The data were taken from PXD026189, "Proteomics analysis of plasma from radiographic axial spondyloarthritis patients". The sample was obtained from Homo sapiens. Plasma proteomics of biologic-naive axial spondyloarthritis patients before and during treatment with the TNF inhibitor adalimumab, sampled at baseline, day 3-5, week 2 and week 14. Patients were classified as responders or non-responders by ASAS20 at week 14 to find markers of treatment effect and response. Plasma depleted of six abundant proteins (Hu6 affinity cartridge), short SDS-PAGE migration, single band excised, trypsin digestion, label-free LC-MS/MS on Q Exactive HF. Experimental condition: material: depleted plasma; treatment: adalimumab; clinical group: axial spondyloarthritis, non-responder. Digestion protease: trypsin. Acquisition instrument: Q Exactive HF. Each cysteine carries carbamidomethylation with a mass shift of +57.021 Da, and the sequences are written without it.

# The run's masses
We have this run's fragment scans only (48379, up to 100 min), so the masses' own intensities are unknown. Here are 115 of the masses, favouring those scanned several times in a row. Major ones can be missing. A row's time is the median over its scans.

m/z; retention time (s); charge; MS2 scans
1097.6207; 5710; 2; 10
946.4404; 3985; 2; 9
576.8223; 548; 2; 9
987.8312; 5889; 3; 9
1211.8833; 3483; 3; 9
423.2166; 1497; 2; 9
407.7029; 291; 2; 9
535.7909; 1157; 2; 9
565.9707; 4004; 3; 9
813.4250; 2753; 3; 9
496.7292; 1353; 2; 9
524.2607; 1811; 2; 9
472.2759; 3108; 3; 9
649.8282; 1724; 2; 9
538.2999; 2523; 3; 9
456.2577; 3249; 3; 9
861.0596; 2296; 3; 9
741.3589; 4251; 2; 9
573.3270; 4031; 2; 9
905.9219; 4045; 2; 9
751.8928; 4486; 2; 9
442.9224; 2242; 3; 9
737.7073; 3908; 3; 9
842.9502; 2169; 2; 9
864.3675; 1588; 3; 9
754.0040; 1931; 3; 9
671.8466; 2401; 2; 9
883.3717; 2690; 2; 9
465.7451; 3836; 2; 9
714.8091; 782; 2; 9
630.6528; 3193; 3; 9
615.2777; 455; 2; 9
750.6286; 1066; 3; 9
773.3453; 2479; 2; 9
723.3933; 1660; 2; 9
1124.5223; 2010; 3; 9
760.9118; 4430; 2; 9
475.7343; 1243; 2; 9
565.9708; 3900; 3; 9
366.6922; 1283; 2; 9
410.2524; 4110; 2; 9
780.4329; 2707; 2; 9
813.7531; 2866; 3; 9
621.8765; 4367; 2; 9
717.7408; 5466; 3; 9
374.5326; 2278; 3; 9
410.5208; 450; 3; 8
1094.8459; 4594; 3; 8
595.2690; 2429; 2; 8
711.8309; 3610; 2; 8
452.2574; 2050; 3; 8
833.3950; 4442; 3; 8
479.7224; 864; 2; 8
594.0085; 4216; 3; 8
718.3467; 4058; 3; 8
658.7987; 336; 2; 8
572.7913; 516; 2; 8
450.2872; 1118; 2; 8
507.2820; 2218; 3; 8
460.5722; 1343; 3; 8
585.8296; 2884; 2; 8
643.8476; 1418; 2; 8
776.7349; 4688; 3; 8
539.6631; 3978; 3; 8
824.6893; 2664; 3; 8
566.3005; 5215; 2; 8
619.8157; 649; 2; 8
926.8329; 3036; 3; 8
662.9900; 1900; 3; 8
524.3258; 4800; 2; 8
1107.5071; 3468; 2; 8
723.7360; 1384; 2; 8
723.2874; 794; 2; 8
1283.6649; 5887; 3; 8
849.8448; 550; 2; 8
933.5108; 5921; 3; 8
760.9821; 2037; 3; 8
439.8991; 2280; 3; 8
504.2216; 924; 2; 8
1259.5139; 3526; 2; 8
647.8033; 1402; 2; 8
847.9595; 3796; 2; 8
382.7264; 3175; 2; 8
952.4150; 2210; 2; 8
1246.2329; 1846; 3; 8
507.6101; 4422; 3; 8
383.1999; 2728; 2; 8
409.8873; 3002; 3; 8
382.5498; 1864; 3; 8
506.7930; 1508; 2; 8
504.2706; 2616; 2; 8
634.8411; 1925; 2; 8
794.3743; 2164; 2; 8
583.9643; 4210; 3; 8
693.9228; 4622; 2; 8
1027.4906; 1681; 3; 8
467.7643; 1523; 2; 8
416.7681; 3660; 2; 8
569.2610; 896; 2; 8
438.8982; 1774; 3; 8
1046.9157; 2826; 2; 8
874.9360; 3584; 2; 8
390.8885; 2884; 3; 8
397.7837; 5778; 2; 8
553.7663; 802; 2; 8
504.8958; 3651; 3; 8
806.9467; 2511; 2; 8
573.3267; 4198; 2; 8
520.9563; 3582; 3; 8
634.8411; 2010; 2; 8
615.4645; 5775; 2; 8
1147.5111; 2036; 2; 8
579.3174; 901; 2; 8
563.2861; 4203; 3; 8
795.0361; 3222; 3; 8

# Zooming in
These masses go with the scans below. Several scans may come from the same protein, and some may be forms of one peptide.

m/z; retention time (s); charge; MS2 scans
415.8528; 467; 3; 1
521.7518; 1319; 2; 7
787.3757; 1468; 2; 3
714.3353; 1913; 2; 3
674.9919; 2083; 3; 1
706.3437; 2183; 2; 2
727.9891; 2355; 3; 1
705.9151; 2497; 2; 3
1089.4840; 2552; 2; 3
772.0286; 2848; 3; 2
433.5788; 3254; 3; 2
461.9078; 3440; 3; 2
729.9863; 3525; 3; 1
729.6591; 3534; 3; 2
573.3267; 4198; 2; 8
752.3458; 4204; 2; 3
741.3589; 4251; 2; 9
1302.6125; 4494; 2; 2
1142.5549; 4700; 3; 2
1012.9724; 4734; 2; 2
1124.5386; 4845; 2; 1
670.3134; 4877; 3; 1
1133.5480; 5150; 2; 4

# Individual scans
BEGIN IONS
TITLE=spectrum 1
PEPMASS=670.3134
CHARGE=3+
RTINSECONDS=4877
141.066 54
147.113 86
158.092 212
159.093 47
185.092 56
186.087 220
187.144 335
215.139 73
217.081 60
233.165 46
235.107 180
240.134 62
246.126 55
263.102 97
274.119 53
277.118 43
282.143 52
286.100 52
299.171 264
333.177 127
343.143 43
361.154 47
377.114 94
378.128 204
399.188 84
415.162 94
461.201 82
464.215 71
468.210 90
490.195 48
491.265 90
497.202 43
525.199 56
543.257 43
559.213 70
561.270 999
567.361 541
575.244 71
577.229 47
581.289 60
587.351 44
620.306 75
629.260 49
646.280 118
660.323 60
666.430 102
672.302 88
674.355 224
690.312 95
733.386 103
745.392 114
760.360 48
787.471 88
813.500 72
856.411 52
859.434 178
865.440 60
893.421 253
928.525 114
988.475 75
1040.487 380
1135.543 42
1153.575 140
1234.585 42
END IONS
Candidate: TDCLSLPSFENAIPMGEK 90%
From: Complement factor H (CFH, P08603)
Annotation: y1 (147.113); y3 (333.177); y4 (464.215); y5 (561.270); y6 (674.355); y7 (745.392); y8 (859.434); y9 (988.475); y10 (1135.543); y12(2+) (660.323); b2 (217.081); b3 (377.114); b4 (490.195); b5 (577.229); b6 (690.312); y5-H2O (543.257); b5-H2O (559.213); b6-H2O (672.302); int NAI (299.171); int CLS-H2O (343.143); int CLS (361.154); int PMGE (415.162); int PSFE (461.201); int PSFEN (575.244); int PSFENA (646.280)

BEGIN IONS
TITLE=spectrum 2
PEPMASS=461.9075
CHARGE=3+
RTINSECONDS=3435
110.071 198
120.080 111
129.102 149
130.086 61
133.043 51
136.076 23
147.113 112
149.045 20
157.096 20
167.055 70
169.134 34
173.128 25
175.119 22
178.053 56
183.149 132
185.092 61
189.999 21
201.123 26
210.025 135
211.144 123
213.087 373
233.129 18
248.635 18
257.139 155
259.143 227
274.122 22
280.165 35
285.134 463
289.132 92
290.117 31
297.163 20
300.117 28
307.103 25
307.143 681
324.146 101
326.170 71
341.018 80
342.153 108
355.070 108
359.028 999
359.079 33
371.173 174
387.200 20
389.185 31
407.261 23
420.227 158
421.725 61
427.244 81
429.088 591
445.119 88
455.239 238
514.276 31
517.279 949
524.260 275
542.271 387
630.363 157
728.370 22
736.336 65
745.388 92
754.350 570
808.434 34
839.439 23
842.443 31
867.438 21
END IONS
Candidate: HFGLSPDLPICK 99%
From: Complement factor H (CFH, P08603)
Annotation: y1 (147.113); y2 (307.143); y3 (420.227); y4 (517.279); y4(2+) (259.143); y5 (630.363); y6 (745.388); y7 (842.443); y7(2+) (421.725); b2 (285.134); b3 (342.153); b4 (455.239); b5 (542.271); b7 (754.350); b8 (867.438); y1-H2O (129.102); y1-NH3 (130.086); y2-H2O (289.132); y2-NH3 (290.117); y6-NH3 (728.370); b3-H2O (324.146); b5-H2O (524.260); b7-H2O (736.336); a2 (257.139); a4 (427.244); a5 (514.276); a8 (839.439); int SP-CO (157.096); int LS-CO (173.128); int LP-CO (183.149); int SP (185.092); int LS (201.123); int LP (211.144); int PD (213.087); int IC (274.122); int SPD (300.117); int PDL (326.170); int PIC (371.173); imm. H (110.071); imm. F (120.080); imm. C(cam) (133.043)

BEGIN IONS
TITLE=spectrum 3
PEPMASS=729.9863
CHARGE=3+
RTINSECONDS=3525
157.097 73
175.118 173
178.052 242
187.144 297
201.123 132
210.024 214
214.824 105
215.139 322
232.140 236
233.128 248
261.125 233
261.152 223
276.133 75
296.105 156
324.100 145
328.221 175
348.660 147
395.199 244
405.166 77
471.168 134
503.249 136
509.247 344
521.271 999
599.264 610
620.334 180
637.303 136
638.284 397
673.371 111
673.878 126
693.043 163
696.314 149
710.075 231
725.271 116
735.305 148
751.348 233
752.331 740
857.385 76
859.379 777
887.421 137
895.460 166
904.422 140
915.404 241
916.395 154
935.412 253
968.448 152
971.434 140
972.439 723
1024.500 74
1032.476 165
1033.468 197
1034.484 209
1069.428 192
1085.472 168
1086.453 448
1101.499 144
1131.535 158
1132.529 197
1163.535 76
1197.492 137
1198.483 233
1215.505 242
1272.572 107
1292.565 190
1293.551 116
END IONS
Candidate: KCYFPYLENGYNQ[Deamidated]NYGR isolated at M+1 80%; KCYFPYLEN[Deamidated]GYNQNYGR isolated at M+1 5%
From: Complement factor H (CFH, P08603) (or a close relative)
Annotation under the best match: y1 (175.118); y2 (232.140); y3 (395.199); y4 (509.247); y5 (638.284); y6 (752.331); y7 (915.404); y9 (1086.453); y10 (1215.505); b4 (599.264); b5 (696.314); b5(2+) (348.660); b6 (859.379); b8 (1101.499); b10 (1272.572); y6-NH3 (735.305); y9-NH3 (1069.428); y10-H2O (1197.492); y10-NH3 (1198.483); int CYF (471.168); int PYLE (503.249); int FPYL (521.271)

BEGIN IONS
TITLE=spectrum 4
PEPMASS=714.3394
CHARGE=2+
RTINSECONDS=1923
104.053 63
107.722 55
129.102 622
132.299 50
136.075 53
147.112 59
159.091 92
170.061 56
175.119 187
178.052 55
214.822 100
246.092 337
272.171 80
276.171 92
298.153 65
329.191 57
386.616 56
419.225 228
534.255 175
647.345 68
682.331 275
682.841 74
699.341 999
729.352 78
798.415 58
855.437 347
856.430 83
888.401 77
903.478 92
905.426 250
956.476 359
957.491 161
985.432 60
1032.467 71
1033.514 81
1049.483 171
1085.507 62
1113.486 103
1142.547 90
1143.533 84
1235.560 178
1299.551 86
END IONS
Candidate: GDIGETGVP[Oxidation]GAEGPR 70%
From: Adiponectin (ADIPOQ, Q15848), if the peptide is right
Annotation: y1 (175.119); y2 (272.171); y3 (329.191); y7 (699.341); y8 (798.415); y9 (855.437); y10 (956.476); y11 (1085.507); y12 (1142.547); b8 (729.352); y11-H2O(2+) (534.255); b14-H2O (1235.560)

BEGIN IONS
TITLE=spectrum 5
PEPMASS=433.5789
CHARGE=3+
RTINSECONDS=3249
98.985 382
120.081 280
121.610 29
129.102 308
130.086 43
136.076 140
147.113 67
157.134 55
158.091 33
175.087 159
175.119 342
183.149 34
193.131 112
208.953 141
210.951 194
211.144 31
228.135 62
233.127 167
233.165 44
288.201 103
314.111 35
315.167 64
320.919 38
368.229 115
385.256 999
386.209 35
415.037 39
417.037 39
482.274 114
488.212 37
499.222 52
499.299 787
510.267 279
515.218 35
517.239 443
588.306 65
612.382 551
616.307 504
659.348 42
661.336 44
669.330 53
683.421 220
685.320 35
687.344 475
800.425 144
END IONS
Candidate: KGEW[Oxidation]VALNPLR 90%
From: Complement factor H (CFH, P08603)
Annotation: y1 (175.119); y2 (288.201); y3 (385.256); y3(2+) (193.131); y4 (499.299); y5 (612.382); y6 (683.421); b3 (315.167); b4 (517.239); b5 (616.307); b6 (687.344); b7 (800.425); y1-NH3 (158.091); y3-NH3 (368.229); y4-NH3 (482.274); b4-H2O (499.222); b6-H2O (669.330); a6 (659.348); int PL-CO (183.149); int PL (211.144); int LN (228.135); int GEW[Oxidation]V (488.212)

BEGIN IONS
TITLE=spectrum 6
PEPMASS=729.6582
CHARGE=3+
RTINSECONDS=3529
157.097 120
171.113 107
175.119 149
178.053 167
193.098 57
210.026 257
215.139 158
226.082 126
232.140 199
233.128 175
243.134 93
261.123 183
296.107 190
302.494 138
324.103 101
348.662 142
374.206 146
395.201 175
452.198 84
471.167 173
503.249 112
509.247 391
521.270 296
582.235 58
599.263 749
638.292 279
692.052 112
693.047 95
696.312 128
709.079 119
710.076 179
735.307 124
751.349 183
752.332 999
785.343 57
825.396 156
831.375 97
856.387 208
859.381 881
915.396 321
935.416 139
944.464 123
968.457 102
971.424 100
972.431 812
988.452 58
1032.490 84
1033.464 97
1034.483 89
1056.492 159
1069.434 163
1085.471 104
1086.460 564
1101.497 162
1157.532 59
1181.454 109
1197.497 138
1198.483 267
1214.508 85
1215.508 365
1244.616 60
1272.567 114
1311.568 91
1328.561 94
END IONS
Candidate: KCYFPYLENGYNQ[Deamidated]NYGR 98%
From: Complement factor H (CFH, P08603) (or a close relative)
Annotation: y1 (175.119); y2 (232.140); y3 (395.201); y4 (509.247); y5 (638.292); y6 (752.332); y7 (915.396); y8 (972.431); y9 (1086.460); y10 (1215.508); y11 (1328.561); b3 (452.198); b4 (599.263); b5 (696.312); b5(2+) (348.662); b6 (859.381); b8 (1101.497); b10 (1272.567); y6-NH3 (735.307); y9-NH3 (1069.434); y10-H2O (1197.497); y10-NH3 (1198.483); y11-NH3 (1311.568); b4-NH3 (582.235); int LE-CO (215.139); int PY-CO (233.128); int LE (243.134); int PY (261.123); int CY-CO (296.107); int CY (324.103); int PYL (374.206); int CYF (471.167); int PYLE (503.249)

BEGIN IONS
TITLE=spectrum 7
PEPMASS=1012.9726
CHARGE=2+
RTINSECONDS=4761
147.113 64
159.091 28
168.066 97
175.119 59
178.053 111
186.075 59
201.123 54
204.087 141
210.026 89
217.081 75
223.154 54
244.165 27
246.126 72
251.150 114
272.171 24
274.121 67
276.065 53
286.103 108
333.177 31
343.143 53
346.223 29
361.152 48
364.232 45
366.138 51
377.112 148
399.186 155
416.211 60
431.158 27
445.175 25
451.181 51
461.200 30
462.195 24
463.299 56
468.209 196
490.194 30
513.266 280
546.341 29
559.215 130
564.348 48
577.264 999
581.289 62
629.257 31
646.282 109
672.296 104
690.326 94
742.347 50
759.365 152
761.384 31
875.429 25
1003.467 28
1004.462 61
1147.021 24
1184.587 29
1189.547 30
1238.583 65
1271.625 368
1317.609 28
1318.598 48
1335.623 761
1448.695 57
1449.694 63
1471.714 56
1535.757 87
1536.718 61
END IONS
Compared with scan 1, this peptide measures about 16.01 Da heavier. The peaks in common include that scan's b2, b3, b4, y1 and y3. Shifted by that mass: scan 1's y8 to 875.429.
Candidate: TDCLSLPSFENAIPM[Oxidation]GEK 99%
From: Complement factor H (CFH, P08603)
Annotation: y1 (147.113); y3 (333.177); y5 (577.264); y7 (761.384); y8 (875.429); y9 (1004.462); y11 (1238.583); y12 (1335.623); b2 (217.081); b3 (377.112); b4 (490.194); y4-CH4SO (416.211); y5-CH4SO (513.266); y12-CH4SO (1271.625); y12-H2O (1317.609); y12-NH3 (1318.598); y14-H2O(2+) (759.365); b5-H2O (559.215); b6-H2O (672.296); int LS (201.123); int CL-CO (246.126); int CL (274.121); int DC (276.065); int CLS-H2O (343.143); int CLS (361.152); int PM[Oxidation]GE (431.158); int PSFE (461.200); int FENA (462.195); int PSFENA (646.282)

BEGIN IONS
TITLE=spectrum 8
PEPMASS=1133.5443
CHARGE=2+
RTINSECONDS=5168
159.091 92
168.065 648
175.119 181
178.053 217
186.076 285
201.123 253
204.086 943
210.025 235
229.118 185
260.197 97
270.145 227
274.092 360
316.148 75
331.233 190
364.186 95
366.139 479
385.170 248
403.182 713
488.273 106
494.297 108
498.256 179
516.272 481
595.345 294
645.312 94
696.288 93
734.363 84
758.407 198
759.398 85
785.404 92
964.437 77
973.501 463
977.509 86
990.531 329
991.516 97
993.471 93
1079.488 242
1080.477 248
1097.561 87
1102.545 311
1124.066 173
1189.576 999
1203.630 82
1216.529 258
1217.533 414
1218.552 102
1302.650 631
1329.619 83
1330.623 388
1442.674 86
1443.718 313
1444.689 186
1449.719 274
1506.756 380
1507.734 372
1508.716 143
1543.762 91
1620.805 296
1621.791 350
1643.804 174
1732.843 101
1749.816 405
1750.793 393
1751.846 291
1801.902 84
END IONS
Candidate: SSIDIENGFISESQYTYALK isolated at M+1 90%
From: Complement factor H (CFH, P08603)
Annotation: y2 (260.197); y3 (331.233); y4 (494.297); y5 (595.345); y6 (758.407); y8 (973.501); y9 (1102.545); y10 (1189.576); y11 (1302.650); y12 (1449.719); y13 (1506.756); y14 (1620.805); y15 (1749.816); b4 (403.182); b5 (516.272); b6 (645.312); b3-H2O (270.145); b4-H2O (385.170); b5-H2O (498.256); a5 (488.273); int SI (201.123); int ID (229.118); int SID (316.148)

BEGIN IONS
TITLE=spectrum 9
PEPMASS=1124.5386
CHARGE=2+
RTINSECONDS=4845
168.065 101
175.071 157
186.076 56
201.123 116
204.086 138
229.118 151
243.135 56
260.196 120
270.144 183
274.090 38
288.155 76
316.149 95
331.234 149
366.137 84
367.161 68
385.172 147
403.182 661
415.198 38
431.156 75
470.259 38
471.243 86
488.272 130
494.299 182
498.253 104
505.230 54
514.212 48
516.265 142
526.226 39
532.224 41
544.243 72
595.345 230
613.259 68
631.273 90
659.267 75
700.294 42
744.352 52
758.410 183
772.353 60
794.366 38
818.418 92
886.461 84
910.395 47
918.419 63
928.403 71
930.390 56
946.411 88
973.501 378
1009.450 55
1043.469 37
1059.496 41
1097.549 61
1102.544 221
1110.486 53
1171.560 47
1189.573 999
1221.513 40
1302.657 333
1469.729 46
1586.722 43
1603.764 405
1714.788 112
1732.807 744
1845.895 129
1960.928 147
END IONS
Candidate: SSIDIEN[Ammonia-loss]GFISESQYTYALK 70%
From: Complement factor H (CFH, P08603), if the peptide is right
Annotation: y2 (260.196); y3 (331.234); y4 (494.299); y5 (595.345); y6 (758.410); y7 (886.461); y8 (973.501); y9 (1102.544); y10 (1189.573); y11 (1302.657); y14 (1603.764); y15 (1732.807); y16 (1845.895); y17 (1960.928); b2 (175.071); b3 (288.155); b4 (403.182); b5 (516.265); b9 (946.411); b10 (1059.496); y10-H2O (1171.560); y14-NH3 (1586.722); y15-H2O (1714.788); b3-H2O (270.144); b4-H2O (385.172); b5-H2O (498.253); b9-H2O (928.403); a5 (488.272); a9 (918.419); int SI (201.123); int ID (229.118); int IE (243.135); int SID (316.149); int N[Ammonia-loss]GFI (415.198); int EN[Ammonia-loss]GF (431.156); int IDIE (471.243)

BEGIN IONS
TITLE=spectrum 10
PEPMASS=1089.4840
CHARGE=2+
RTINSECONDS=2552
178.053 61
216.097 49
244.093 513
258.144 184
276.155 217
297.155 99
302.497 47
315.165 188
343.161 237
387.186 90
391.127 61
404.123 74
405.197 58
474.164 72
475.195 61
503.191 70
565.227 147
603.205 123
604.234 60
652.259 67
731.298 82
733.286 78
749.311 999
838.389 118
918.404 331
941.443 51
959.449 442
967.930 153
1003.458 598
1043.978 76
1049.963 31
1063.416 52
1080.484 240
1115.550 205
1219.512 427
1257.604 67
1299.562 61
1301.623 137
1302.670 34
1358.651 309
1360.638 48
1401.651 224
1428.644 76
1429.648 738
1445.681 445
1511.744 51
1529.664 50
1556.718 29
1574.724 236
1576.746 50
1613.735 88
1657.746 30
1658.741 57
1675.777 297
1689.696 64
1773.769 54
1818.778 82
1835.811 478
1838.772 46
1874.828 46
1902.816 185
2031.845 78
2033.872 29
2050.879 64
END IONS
Candidate: GDAVCTESGWRPLPSCEEK 99%
From: Complement factor H (CFH, P08603)
Annotation: y2 (276.155); y3 (405.197); y4 (565.227); y5 (652.259); y6 (749.311); y8 (959.449); y9 (1115.550); y10 (1301.623); y11 (1358.651); y12 (1445.681); y13 (1574.724); y14 (1675.777); y14(2+) (838.389); y15 (1835.811); y15(2+) (918.404); y16(2+) (967.930); y17(2+) (1003.458); b3 (244.093); b4 (343.161); b5 (503.191); b6 (604.234); b7 (733.286); b10 (1063.416); b11 (1219.512); b13 (1429.648); b15 (1613.735); b16 (1773.769); b17 (1902.816); b18 (2031.845); y2-H2O (258.144); y3-H2O (387.186); y6-H2O (731.298); y8-H2O (941.443); y12-NH3 (1428.644); y13-H2O (1556.718); y14-NH3 (1658.741); y15-NH3 (1818.778); a3 (216.097); a4 (315.165); a5 (475.195); a13 (1401.651); prec-H2O(2+) (1080.484); int CTE (391.127); int PSCE (474.164); int PSCEE (603.205)

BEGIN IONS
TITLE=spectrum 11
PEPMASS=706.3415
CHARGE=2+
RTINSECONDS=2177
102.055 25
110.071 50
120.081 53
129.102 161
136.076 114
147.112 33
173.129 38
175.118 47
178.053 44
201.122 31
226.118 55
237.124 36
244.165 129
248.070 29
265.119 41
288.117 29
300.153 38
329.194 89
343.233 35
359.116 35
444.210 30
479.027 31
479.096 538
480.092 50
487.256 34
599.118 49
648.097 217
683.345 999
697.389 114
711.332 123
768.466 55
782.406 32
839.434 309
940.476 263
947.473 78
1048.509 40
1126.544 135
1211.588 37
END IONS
Candidate: GDIGETGVPGAEGPR 99%
From: Adiponectin (ADIPOQ, Q15848)
Annotation: y1 (175.118); y3 (329.194); y7 (683.345); y8 (782.406); y9 (839.434); y10 (940.476); y12 (1126.544); b8-H2O (711.332); int PGA (226.118); int GET (288.117); int IGE (300.153); imm. E (102.055)

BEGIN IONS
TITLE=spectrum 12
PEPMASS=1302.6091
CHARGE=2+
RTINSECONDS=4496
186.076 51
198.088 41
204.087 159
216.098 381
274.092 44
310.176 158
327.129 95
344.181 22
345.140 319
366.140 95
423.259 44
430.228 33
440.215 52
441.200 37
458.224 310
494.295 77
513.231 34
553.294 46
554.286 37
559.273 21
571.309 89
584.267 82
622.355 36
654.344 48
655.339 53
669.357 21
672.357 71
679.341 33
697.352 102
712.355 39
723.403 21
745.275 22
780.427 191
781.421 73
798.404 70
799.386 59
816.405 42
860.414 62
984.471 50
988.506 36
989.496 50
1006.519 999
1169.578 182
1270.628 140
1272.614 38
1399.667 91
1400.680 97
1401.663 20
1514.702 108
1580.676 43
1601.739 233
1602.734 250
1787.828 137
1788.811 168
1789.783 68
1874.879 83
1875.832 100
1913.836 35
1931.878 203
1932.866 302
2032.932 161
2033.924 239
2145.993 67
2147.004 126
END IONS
Candidate: NTEILTGSWSDQ[Deamidated]TYPEGTQAIYK isolated at M+1 90%
From: Complement factor H (CFH, P08603)
Annotation: y2 (310.176); y3 (423.259); y4 (494.295); y5 (622.355); y6 (723.403); y7 (780.427); y9 (1006.519); y10 (1169.578); y11 (1270.628); y12 (1399.667); y13 (1514.702); y14 (1601.739); y15 (1787.828); y17 (1931.878); y18 (2032.932); y19 (2145.993); b2 (216.098); b3 (345.140); b4 (458.224); b5 (571.309); b6 (672.357); b8 (816.405); y9-H2O (988.506); y9-NH3 (989.496); y17-H2O (1913.836); b2-H2O (198.088); b3-H2O (327.129); b4-H2O (440.215); b4-NH3 (441.200); b5-H2O (553.294); b5-NH3 (554.286); b6-H2O (654.344); b7-NH3 (712.355); b8-H2O (798.404); b8-NH3 (799.386); b9-H2O (984.471); b14-NH3 (1580.676); a4 (430.228); int TEI (344.181); int PEGTQ (513.231); int PEGTQA (584.267); y12 13C (1400.680); y14 13C (1602.734); y17 13C (1932.866); y18 13C (2033.924); y19 13C (2147.004)

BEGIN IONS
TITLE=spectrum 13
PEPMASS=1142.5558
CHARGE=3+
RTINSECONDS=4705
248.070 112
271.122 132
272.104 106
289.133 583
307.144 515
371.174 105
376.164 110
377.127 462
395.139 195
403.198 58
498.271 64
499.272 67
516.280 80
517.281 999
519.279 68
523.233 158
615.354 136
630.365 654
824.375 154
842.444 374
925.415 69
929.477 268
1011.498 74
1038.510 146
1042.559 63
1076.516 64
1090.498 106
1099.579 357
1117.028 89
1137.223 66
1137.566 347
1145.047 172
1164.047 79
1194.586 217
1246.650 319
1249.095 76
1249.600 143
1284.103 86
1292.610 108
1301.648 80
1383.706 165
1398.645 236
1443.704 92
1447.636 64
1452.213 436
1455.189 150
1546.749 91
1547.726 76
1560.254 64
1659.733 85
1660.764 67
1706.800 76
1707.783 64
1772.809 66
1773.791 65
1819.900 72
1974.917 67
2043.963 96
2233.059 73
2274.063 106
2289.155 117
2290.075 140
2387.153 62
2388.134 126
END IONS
Relative to scan 2, this peptide measures about 2041.94 Da heavier. Shared peaks include scan 2's y2, y4, y5 and y7.
Candidate: FSCKPGFTIVGPNSVQCYHFGLSPDLPICK 99%
From: Complement factor H (CFH, P08603)
Annotation: y2 (307.144); y4 (517.281); y5 (630.365); y7 (842.444); y8 (929.477); y9 (1042.559); y10 (1099.579); y11 (1246.650); y12 (1383.706); y14 (1706.800); y20(2+) (1145.047); y21 (2388.134); y23(2+) (1301.648); y26(2+) (1452.213); b3 (395.139); b4 (523.233); b7 (824.375); b8 (925.415); b9 (1038.510); b10 (1137.566); b11 (1194.586); b19(2+) (1090.498); b20(2+) (1164.047); b22(2+) (1249.095); b23(2+) (1292.610); b25(2+) (1398.645); b26(2+) (1455.189); b28(2+) (1560.254); y2-H2O (289.133); y3-NH3 (403.198); y4-H2O (499.272); y26-NH3(2+) (1443.704); b3-H2O (377.127); b23-NH3(2+) (1284.103); int SC (248.070); int PIC (371.174); int SCK (376.164); int PGFTI (516.280); int PGFTIV (615.354); b22(2+) 13C (1249.600)

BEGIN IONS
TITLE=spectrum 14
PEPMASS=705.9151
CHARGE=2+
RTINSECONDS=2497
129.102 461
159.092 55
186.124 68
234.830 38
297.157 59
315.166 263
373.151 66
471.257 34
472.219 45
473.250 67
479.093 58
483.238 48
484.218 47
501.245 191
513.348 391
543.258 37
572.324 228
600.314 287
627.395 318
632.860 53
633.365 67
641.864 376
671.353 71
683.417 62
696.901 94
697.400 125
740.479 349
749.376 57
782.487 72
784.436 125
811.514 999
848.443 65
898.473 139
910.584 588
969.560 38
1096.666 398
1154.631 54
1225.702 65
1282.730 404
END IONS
Candidate: KGEWVALNPLRK 99%
From: Complement factor H (CFH, P08603)
Annotation: y4 (513.348); y5 (627.395); y6 (740.479); y7 (811.514); y8 (910.584); y9 (1096.666); y10 (1225.702); y11 (1282.730); y11(2+) (641.864); b2 (186.124); b3 (315.166); b4 (501.245); b5 (600.314); b6 (671.353); b7 (784.436); b8 (898.473); b11(2+) (632.860); y1-H2O (129.102); b3-H2O (297.157); b4-H2O (483.238); b4-NH3 (484.218); a4 (473.250); prec-H2O(2+) (696.901); prec-NH3(2+) (697.400); int GEW (373.151); int GEWV (472.219); imm. W (159.092); b11(2+) 13C (633.365)

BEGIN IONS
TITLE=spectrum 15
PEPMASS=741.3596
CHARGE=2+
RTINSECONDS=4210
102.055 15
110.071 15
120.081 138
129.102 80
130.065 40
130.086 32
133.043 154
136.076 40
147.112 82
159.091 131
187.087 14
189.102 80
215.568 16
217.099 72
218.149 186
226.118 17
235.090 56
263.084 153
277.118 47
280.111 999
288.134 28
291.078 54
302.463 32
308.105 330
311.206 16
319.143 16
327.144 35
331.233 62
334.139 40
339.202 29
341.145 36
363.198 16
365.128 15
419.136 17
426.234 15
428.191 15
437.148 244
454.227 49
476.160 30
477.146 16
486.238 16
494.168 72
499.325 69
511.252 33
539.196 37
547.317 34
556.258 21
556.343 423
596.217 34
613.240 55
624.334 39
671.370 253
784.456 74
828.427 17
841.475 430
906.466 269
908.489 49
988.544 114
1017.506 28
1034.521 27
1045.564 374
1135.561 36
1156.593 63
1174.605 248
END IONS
Candidate: CFEGFGIDGPAIAK 99%
From: Complement factor H (CFH, P08603)
Annotation: y1 (147.112); y2 (218.149); y3 (331.233); y5 (499.325); y6 (556.343); y7 (671.370); y8 (784.456); y9 (841.475); y10 (988.544); y11 (1045.564); y12 (1174.605); b2 (308.105); b3 (437.148); b4 (494.168); y1-H2O (129.102); y1-NH3 (130.086); y12-H2O (1156.593); b3-H2O (419.136); b4-H2O (476.160); a1 (133.043); a2 (280.111); int GPA (226.118); int FE (277.118); int FEG (334.139); int GPAI (339.202); int DGPA (341.145); imm. E (102.055); imm. F (120.081)

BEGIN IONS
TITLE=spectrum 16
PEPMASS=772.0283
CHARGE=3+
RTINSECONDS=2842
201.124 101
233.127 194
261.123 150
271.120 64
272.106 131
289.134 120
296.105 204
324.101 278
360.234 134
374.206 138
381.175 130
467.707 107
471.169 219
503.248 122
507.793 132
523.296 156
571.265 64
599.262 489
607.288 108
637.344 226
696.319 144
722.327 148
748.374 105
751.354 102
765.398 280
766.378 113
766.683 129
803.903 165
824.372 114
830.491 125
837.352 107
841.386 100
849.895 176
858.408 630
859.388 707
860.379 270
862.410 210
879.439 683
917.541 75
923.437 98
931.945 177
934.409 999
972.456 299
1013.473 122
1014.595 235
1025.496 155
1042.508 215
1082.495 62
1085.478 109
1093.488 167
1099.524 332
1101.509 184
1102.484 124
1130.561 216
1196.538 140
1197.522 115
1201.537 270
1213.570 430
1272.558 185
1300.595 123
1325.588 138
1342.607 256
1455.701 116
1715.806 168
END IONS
Relative to scan 6, the neutral mass is about 127.11 Da heavier. Recurring here: scan 6's b4, b5, b6, b8 and b10. Moved by the same mass: that scan's y5 to 765.398 (y6 here), y6 to 879.439 (y7 here), y7 to 1042.508 (y8 here), y8 to 1099.524 (y9 here), y9 to 1213.570 (y10 here).
Candidate: KCYFPYLENGYNQNYGRK 99%
From: Complement factor H (CFH, P08603) (or a close relative)
Annotation: y3 (360.234); y4 (523.296); y5 (637.344); y6 (765.398); y7 (879.439); y8 (1042.508); y9 (1099.524); y10 (1213.570); y10(2+) (607.288); y11 (1342.607); y12 (1455.701); y14 (1715.806); y14(2+) (858.408); y15(2+) (931.945); y16(2+) (1013.473); y17(2+) (1093.488); b2 (289.134); b4 (599.262); b5 (696.319); b6 (859.388); b7 (972.456); b8 (1101.509); b10 (1272.558); y6-NH3 (748.374); y7-NH3 (862.410); y9-NH3 (1082.495); y10-NH3 (1196.538); y11-NH3 (1325.588); y14-NH3(2+) (849.895); y15-NH3(2+) (923.437); b2-H2O (271.120); b2-NH3 (272.106); b9-H2O (1197.522); a4 (571.265); int PY-CO (233.127); int PY (261.123); int CY-CO (296.105); int CY (324.101); int PYL (374.206); int CYF (471.169); int PYLE (503.248)

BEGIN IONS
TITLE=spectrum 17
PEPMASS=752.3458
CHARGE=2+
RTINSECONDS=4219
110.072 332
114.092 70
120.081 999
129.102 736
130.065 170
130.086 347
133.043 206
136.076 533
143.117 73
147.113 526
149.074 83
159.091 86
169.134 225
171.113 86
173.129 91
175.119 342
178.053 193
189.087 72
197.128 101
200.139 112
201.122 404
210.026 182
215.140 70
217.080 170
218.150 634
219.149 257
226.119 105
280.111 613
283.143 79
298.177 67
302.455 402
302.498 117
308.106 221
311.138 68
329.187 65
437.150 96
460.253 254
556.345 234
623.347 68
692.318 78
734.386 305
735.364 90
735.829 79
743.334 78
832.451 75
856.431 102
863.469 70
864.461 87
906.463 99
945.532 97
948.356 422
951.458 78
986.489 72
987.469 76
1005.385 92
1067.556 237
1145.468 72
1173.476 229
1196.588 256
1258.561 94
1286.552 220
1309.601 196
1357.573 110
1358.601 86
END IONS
Against scan 15, this peptide measures about 21.97 Da heavier. The peaks in common include that scan's b2, b3, y1, y2 and y6. Shifted by that mass: scan 15's y11 to 1067.556, y12 to 1196.588.
Candidate: CFEGFGIDGPAIAK, carrying a sodium ion in place of a proton (+21.982 Da) at an undetermined site 90%
From: Complement factor H (CFH, P08603)
Annotation: y1 (147.113); y2 (218.150); y6 (556.345); y9 (863.469); y11 (1067.556); y12 (1196.588); b2 (308.106); b3 (437.150); b8 (948.356); b9 (1005.385); b11 (1173.476); b12 (1286.552); b13 (1357.573); y1-H2O (129.102); y1-NH3 (130.086); y2-H2O (200.139); y2-NH3 (201.122); a1 (133.043); a2 (280.111); a11 (1145.468); a12 (1258.561); prec-H2O(2+) (743.334); int GI-CO (143.117); int GI (171.113); int GPA (226.119); imm. F (120.081)

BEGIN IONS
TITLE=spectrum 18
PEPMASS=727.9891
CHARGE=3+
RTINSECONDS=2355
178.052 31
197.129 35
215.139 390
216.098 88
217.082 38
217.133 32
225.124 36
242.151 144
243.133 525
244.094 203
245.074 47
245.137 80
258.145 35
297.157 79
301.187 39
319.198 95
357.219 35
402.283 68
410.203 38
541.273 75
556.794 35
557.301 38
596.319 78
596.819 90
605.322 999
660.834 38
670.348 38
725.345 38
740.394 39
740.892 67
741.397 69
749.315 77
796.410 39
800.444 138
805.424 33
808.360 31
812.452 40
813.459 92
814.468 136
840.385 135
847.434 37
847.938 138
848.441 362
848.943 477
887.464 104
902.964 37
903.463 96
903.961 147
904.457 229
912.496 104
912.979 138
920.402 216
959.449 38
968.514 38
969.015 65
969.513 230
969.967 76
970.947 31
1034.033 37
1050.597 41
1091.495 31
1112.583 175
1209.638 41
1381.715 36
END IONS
Candidate: GDAVCTESGW[Trp->Kynurenin]RPLPSCEEK 35%
From: Complement factor H (CFH, P08603), if the peptide is right
Annotation: y6 (749.315); y8 (959.449); y12(2+) (725.345); y14(2+) (840.385); y15(2+) (920.402); b3 (244.094); y2-H2O (258.145); a3 (216.098)

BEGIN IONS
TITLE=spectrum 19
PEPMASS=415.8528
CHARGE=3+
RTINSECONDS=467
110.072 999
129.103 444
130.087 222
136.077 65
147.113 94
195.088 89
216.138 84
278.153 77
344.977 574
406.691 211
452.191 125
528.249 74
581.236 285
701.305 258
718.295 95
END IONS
Candidate: HGGLYHENM[Dioxidation]R 40%
From: Complement factor H (CFH, P08603), if the peptide is right
Annotation: y3 (452.191); y4 (581.236); y5 (718.295); b2 (195.088); imm. H (110.072); imm. Y (136.077)

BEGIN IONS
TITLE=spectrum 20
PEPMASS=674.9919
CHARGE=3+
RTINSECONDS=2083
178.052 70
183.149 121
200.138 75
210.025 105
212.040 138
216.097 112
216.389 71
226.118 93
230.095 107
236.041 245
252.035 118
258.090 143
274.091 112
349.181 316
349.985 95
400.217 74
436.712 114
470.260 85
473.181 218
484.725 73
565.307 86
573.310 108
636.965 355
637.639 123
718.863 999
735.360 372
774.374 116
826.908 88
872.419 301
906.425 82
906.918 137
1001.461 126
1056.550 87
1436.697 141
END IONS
Candidate: IPCSQ[Deamidated]PPQIEHGTIN[Deamidated]SSR 70%; IPCSQPPQIEHGTIN[Deamidated]SSR isolated at M+1 20%
From: Complement factor H (CFH, P08603)
Annotation under the best match: y3 (349.181); y7 (735.360); y8 (872.419); y8(2+) (436.712); y9 (1001.461); y13 (1436.697); y13(2+) (718.863); y16(2+) (906.918); y14-H2O(2+) (774.374); a2 (183.149); int PQ (226.118); int PC-CO (230.095); int PC (258.090)

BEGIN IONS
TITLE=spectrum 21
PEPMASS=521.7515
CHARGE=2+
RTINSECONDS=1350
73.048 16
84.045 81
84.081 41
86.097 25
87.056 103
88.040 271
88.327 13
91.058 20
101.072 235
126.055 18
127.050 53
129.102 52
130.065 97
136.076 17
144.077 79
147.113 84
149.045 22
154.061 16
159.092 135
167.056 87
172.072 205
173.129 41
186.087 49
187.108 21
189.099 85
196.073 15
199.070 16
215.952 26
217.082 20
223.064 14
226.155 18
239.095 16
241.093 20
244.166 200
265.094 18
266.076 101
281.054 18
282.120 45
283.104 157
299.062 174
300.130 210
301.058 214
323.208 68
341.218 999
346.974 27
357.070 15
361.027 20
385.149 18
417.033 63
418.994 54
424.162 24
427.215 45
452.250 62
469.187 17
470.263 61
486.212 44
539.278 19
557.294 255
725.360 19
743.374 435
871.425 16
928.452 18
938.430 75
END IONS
Candidate: NGQWSEPPK 99%
From: Complement factor H (CFH, P08603) (or a close relative)
Annotation: y1 (147.113); y2 (244.166); y3 (341.218); y4 (470.263); y5 (557.294); y6 (743.374); y7 (871.425); y8 (928.452); b2 (172.072); b3 (300.130); b4 (486.212); y1-H2O (129.102); y2-H2O (226.155); y3-H2O (323.208); y4-H2O (452.250); y5-H2O (539.278); y6-H2O (725.360); y7-H2O(2+) (427.215); b2-H2O (154.061); b3-H2O (282.120); b3-NH3 (283.104); b4-NH3 (469.187); a1 (87.056); a2 (144.077); int GQ (186.087); int SE-H2O (199.070); int SE (217.082); imm. E-H2O (84.045); imm. K-NH3 (84.081); imm. Q (101.072); imm. W (159.092)

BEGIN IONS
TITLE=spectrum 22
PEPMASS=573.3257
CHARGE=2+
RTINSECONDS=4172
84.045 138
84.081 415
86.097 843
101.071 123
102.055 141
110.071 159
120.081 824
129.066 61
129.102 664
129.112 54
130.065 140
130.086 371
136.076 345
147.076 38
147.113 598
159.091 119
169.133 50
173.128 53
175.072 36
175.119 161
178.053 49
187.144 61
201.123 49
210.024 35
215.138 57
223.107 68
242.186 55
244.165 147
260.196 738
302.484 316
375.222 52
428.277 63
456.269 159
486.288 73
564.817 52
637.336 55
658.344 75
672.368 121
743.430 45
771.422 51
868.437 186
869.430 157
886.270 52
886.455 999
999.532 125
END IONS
Candidate: TTNLDIIDLK 40%
From: MAM domain-containing glycosylphosphatidylinositol anchor protein 2 (MDGA2, Q7Z553), if the peptide is right
Annotation: y1 (147.113); y2 (260.196); y3 (375.222); b6 (658.344); b7 (771.422); b8 (886.455); b9 (999.532); y1-H2O (129.102); y1-NH3 (130.086); y2-H2O (242.186); b8-H2O (868.437); b8-NH3 (869.430); a7 (743.430); prec-NH3(2+) (564.817); imm. K-NH3 (84.081); imm. L/I (86.097)

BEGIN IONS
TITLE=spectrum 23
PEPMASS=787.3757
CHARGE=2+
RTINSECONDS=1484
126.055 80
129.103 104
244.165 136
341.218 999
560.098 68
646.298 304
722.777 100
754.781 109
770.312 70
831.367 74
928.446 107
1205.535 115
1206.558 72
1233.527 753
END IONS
Against scan 21, this peptide measures about 531.25 Da heavier. The peaks in common include that scan's y2, y3 and y8. Shifted by that mass: scan 21's b3 to 831.367 (b7 here).
Candidate: ITCRN[Deamidated]GQWSEPPK 90%
From: Complement factor H (CFH, P08603) (or a close relative)
Annotation: y2 (244.165); y3 (341.218); y8 (928.446); b5 (646.298); b7 (831.367); b10 (1233.527); y1-H2O (129.103); a10 (1205.535)

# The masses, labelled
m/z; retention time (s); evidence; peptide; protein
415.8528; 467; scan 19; HGGLYHENM[Dioxidation]R (only a guess); CFH, if the peptide is right
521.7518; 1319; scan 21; NGQWSEPPK; CFH (or a close relative)
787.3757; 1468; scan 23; ITCRN[Deamidated]GQWSEPPK; CFH (or a close relative)
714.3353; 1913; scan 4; GDIGETGVP[Oxidation]GAEGPR (uncertain); ADIPOQ, if the peptide is right
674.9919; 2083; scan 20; IPCSQ[Deamidated]PPQIEHGTIN[Deamidated]SSR (uncertain); CFH
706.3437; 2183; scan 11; GDIGETGVPGAEGPR; ADIPOQ
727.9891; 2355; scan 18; GDAVCTESGW[Trp->Kynurenin]RPLPSCEEK (only a guess); CFH, if the peptide is right
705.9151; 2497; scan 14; KGEWVALNPLRK; CFH
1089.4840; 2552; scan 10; GDAVCTESGWRPLPSCEEK; CFH
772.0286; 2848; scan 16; KCYFPYLENGYNQNYGRK; CFH (or a close relative)
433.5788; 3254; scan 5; KGEW[Oxidation]VALNPLR; CFH
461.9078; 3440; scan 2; HFGLSPDLPICK; CFH
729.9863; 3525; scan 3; KCYFPYLENGYNQ[Deamidated]NYGR isolated at M+1 (uncertain); CFH (or a close relative)
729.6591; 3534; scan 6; KCYFPYLENGYNQ[Deamidated]NYGR; CFH (or a close relative)
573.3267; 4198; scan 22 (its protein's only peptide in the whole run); TTNLDIIDLK (only a guess); MDGA2, if the peptide is right (rests on one peptide)
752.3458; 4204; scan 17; CFEGFGIDGPAIAK with a sodium ion in place of a proton (+21.982 Da); the site is not settled; CFH
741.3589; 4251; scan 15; CFEGFGIDGPAIAK; CFH
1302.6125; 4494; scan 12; NTEILTGSWSDQ[Deamidated]TYPEGTQAIYK isolated at M+1; CFH
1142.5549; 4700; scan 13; FSCKPGFTIVGPNSVQCYHFGLSPDLPICK; CFH
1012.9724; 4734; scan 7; TDCLSLPSFENAIPM[Oxidation]GEK; CFH
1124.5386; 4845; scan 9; SSIDIEN[Ammonia-loss]GFISESQYTYALK (uncertain); CFH, if the peptide is right
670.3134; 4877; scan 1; TDCLSLPSFENAIPMGEK; CFH
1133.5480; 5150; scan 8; SSIDIENGFISESQYTYALK isolated at M+1; CFH

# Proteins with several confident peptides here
- Scans 1, 2, 3, 5, 6, 7, 8, 10, 12, 13, 14, 15, 16, 17, 20, 21 and 23: 14 peptides of Complement factor H (CFH, P08603). These scans cover residues 29-51, 68-79, 247-265, 388-405, 451-470, 595-624, 868-885, 959-972, 987-1004 and 1150-1162 of its 1231 residues. 4 of the peptides could also come from a close relative. Scans 9, 18 and 19 may belong here too.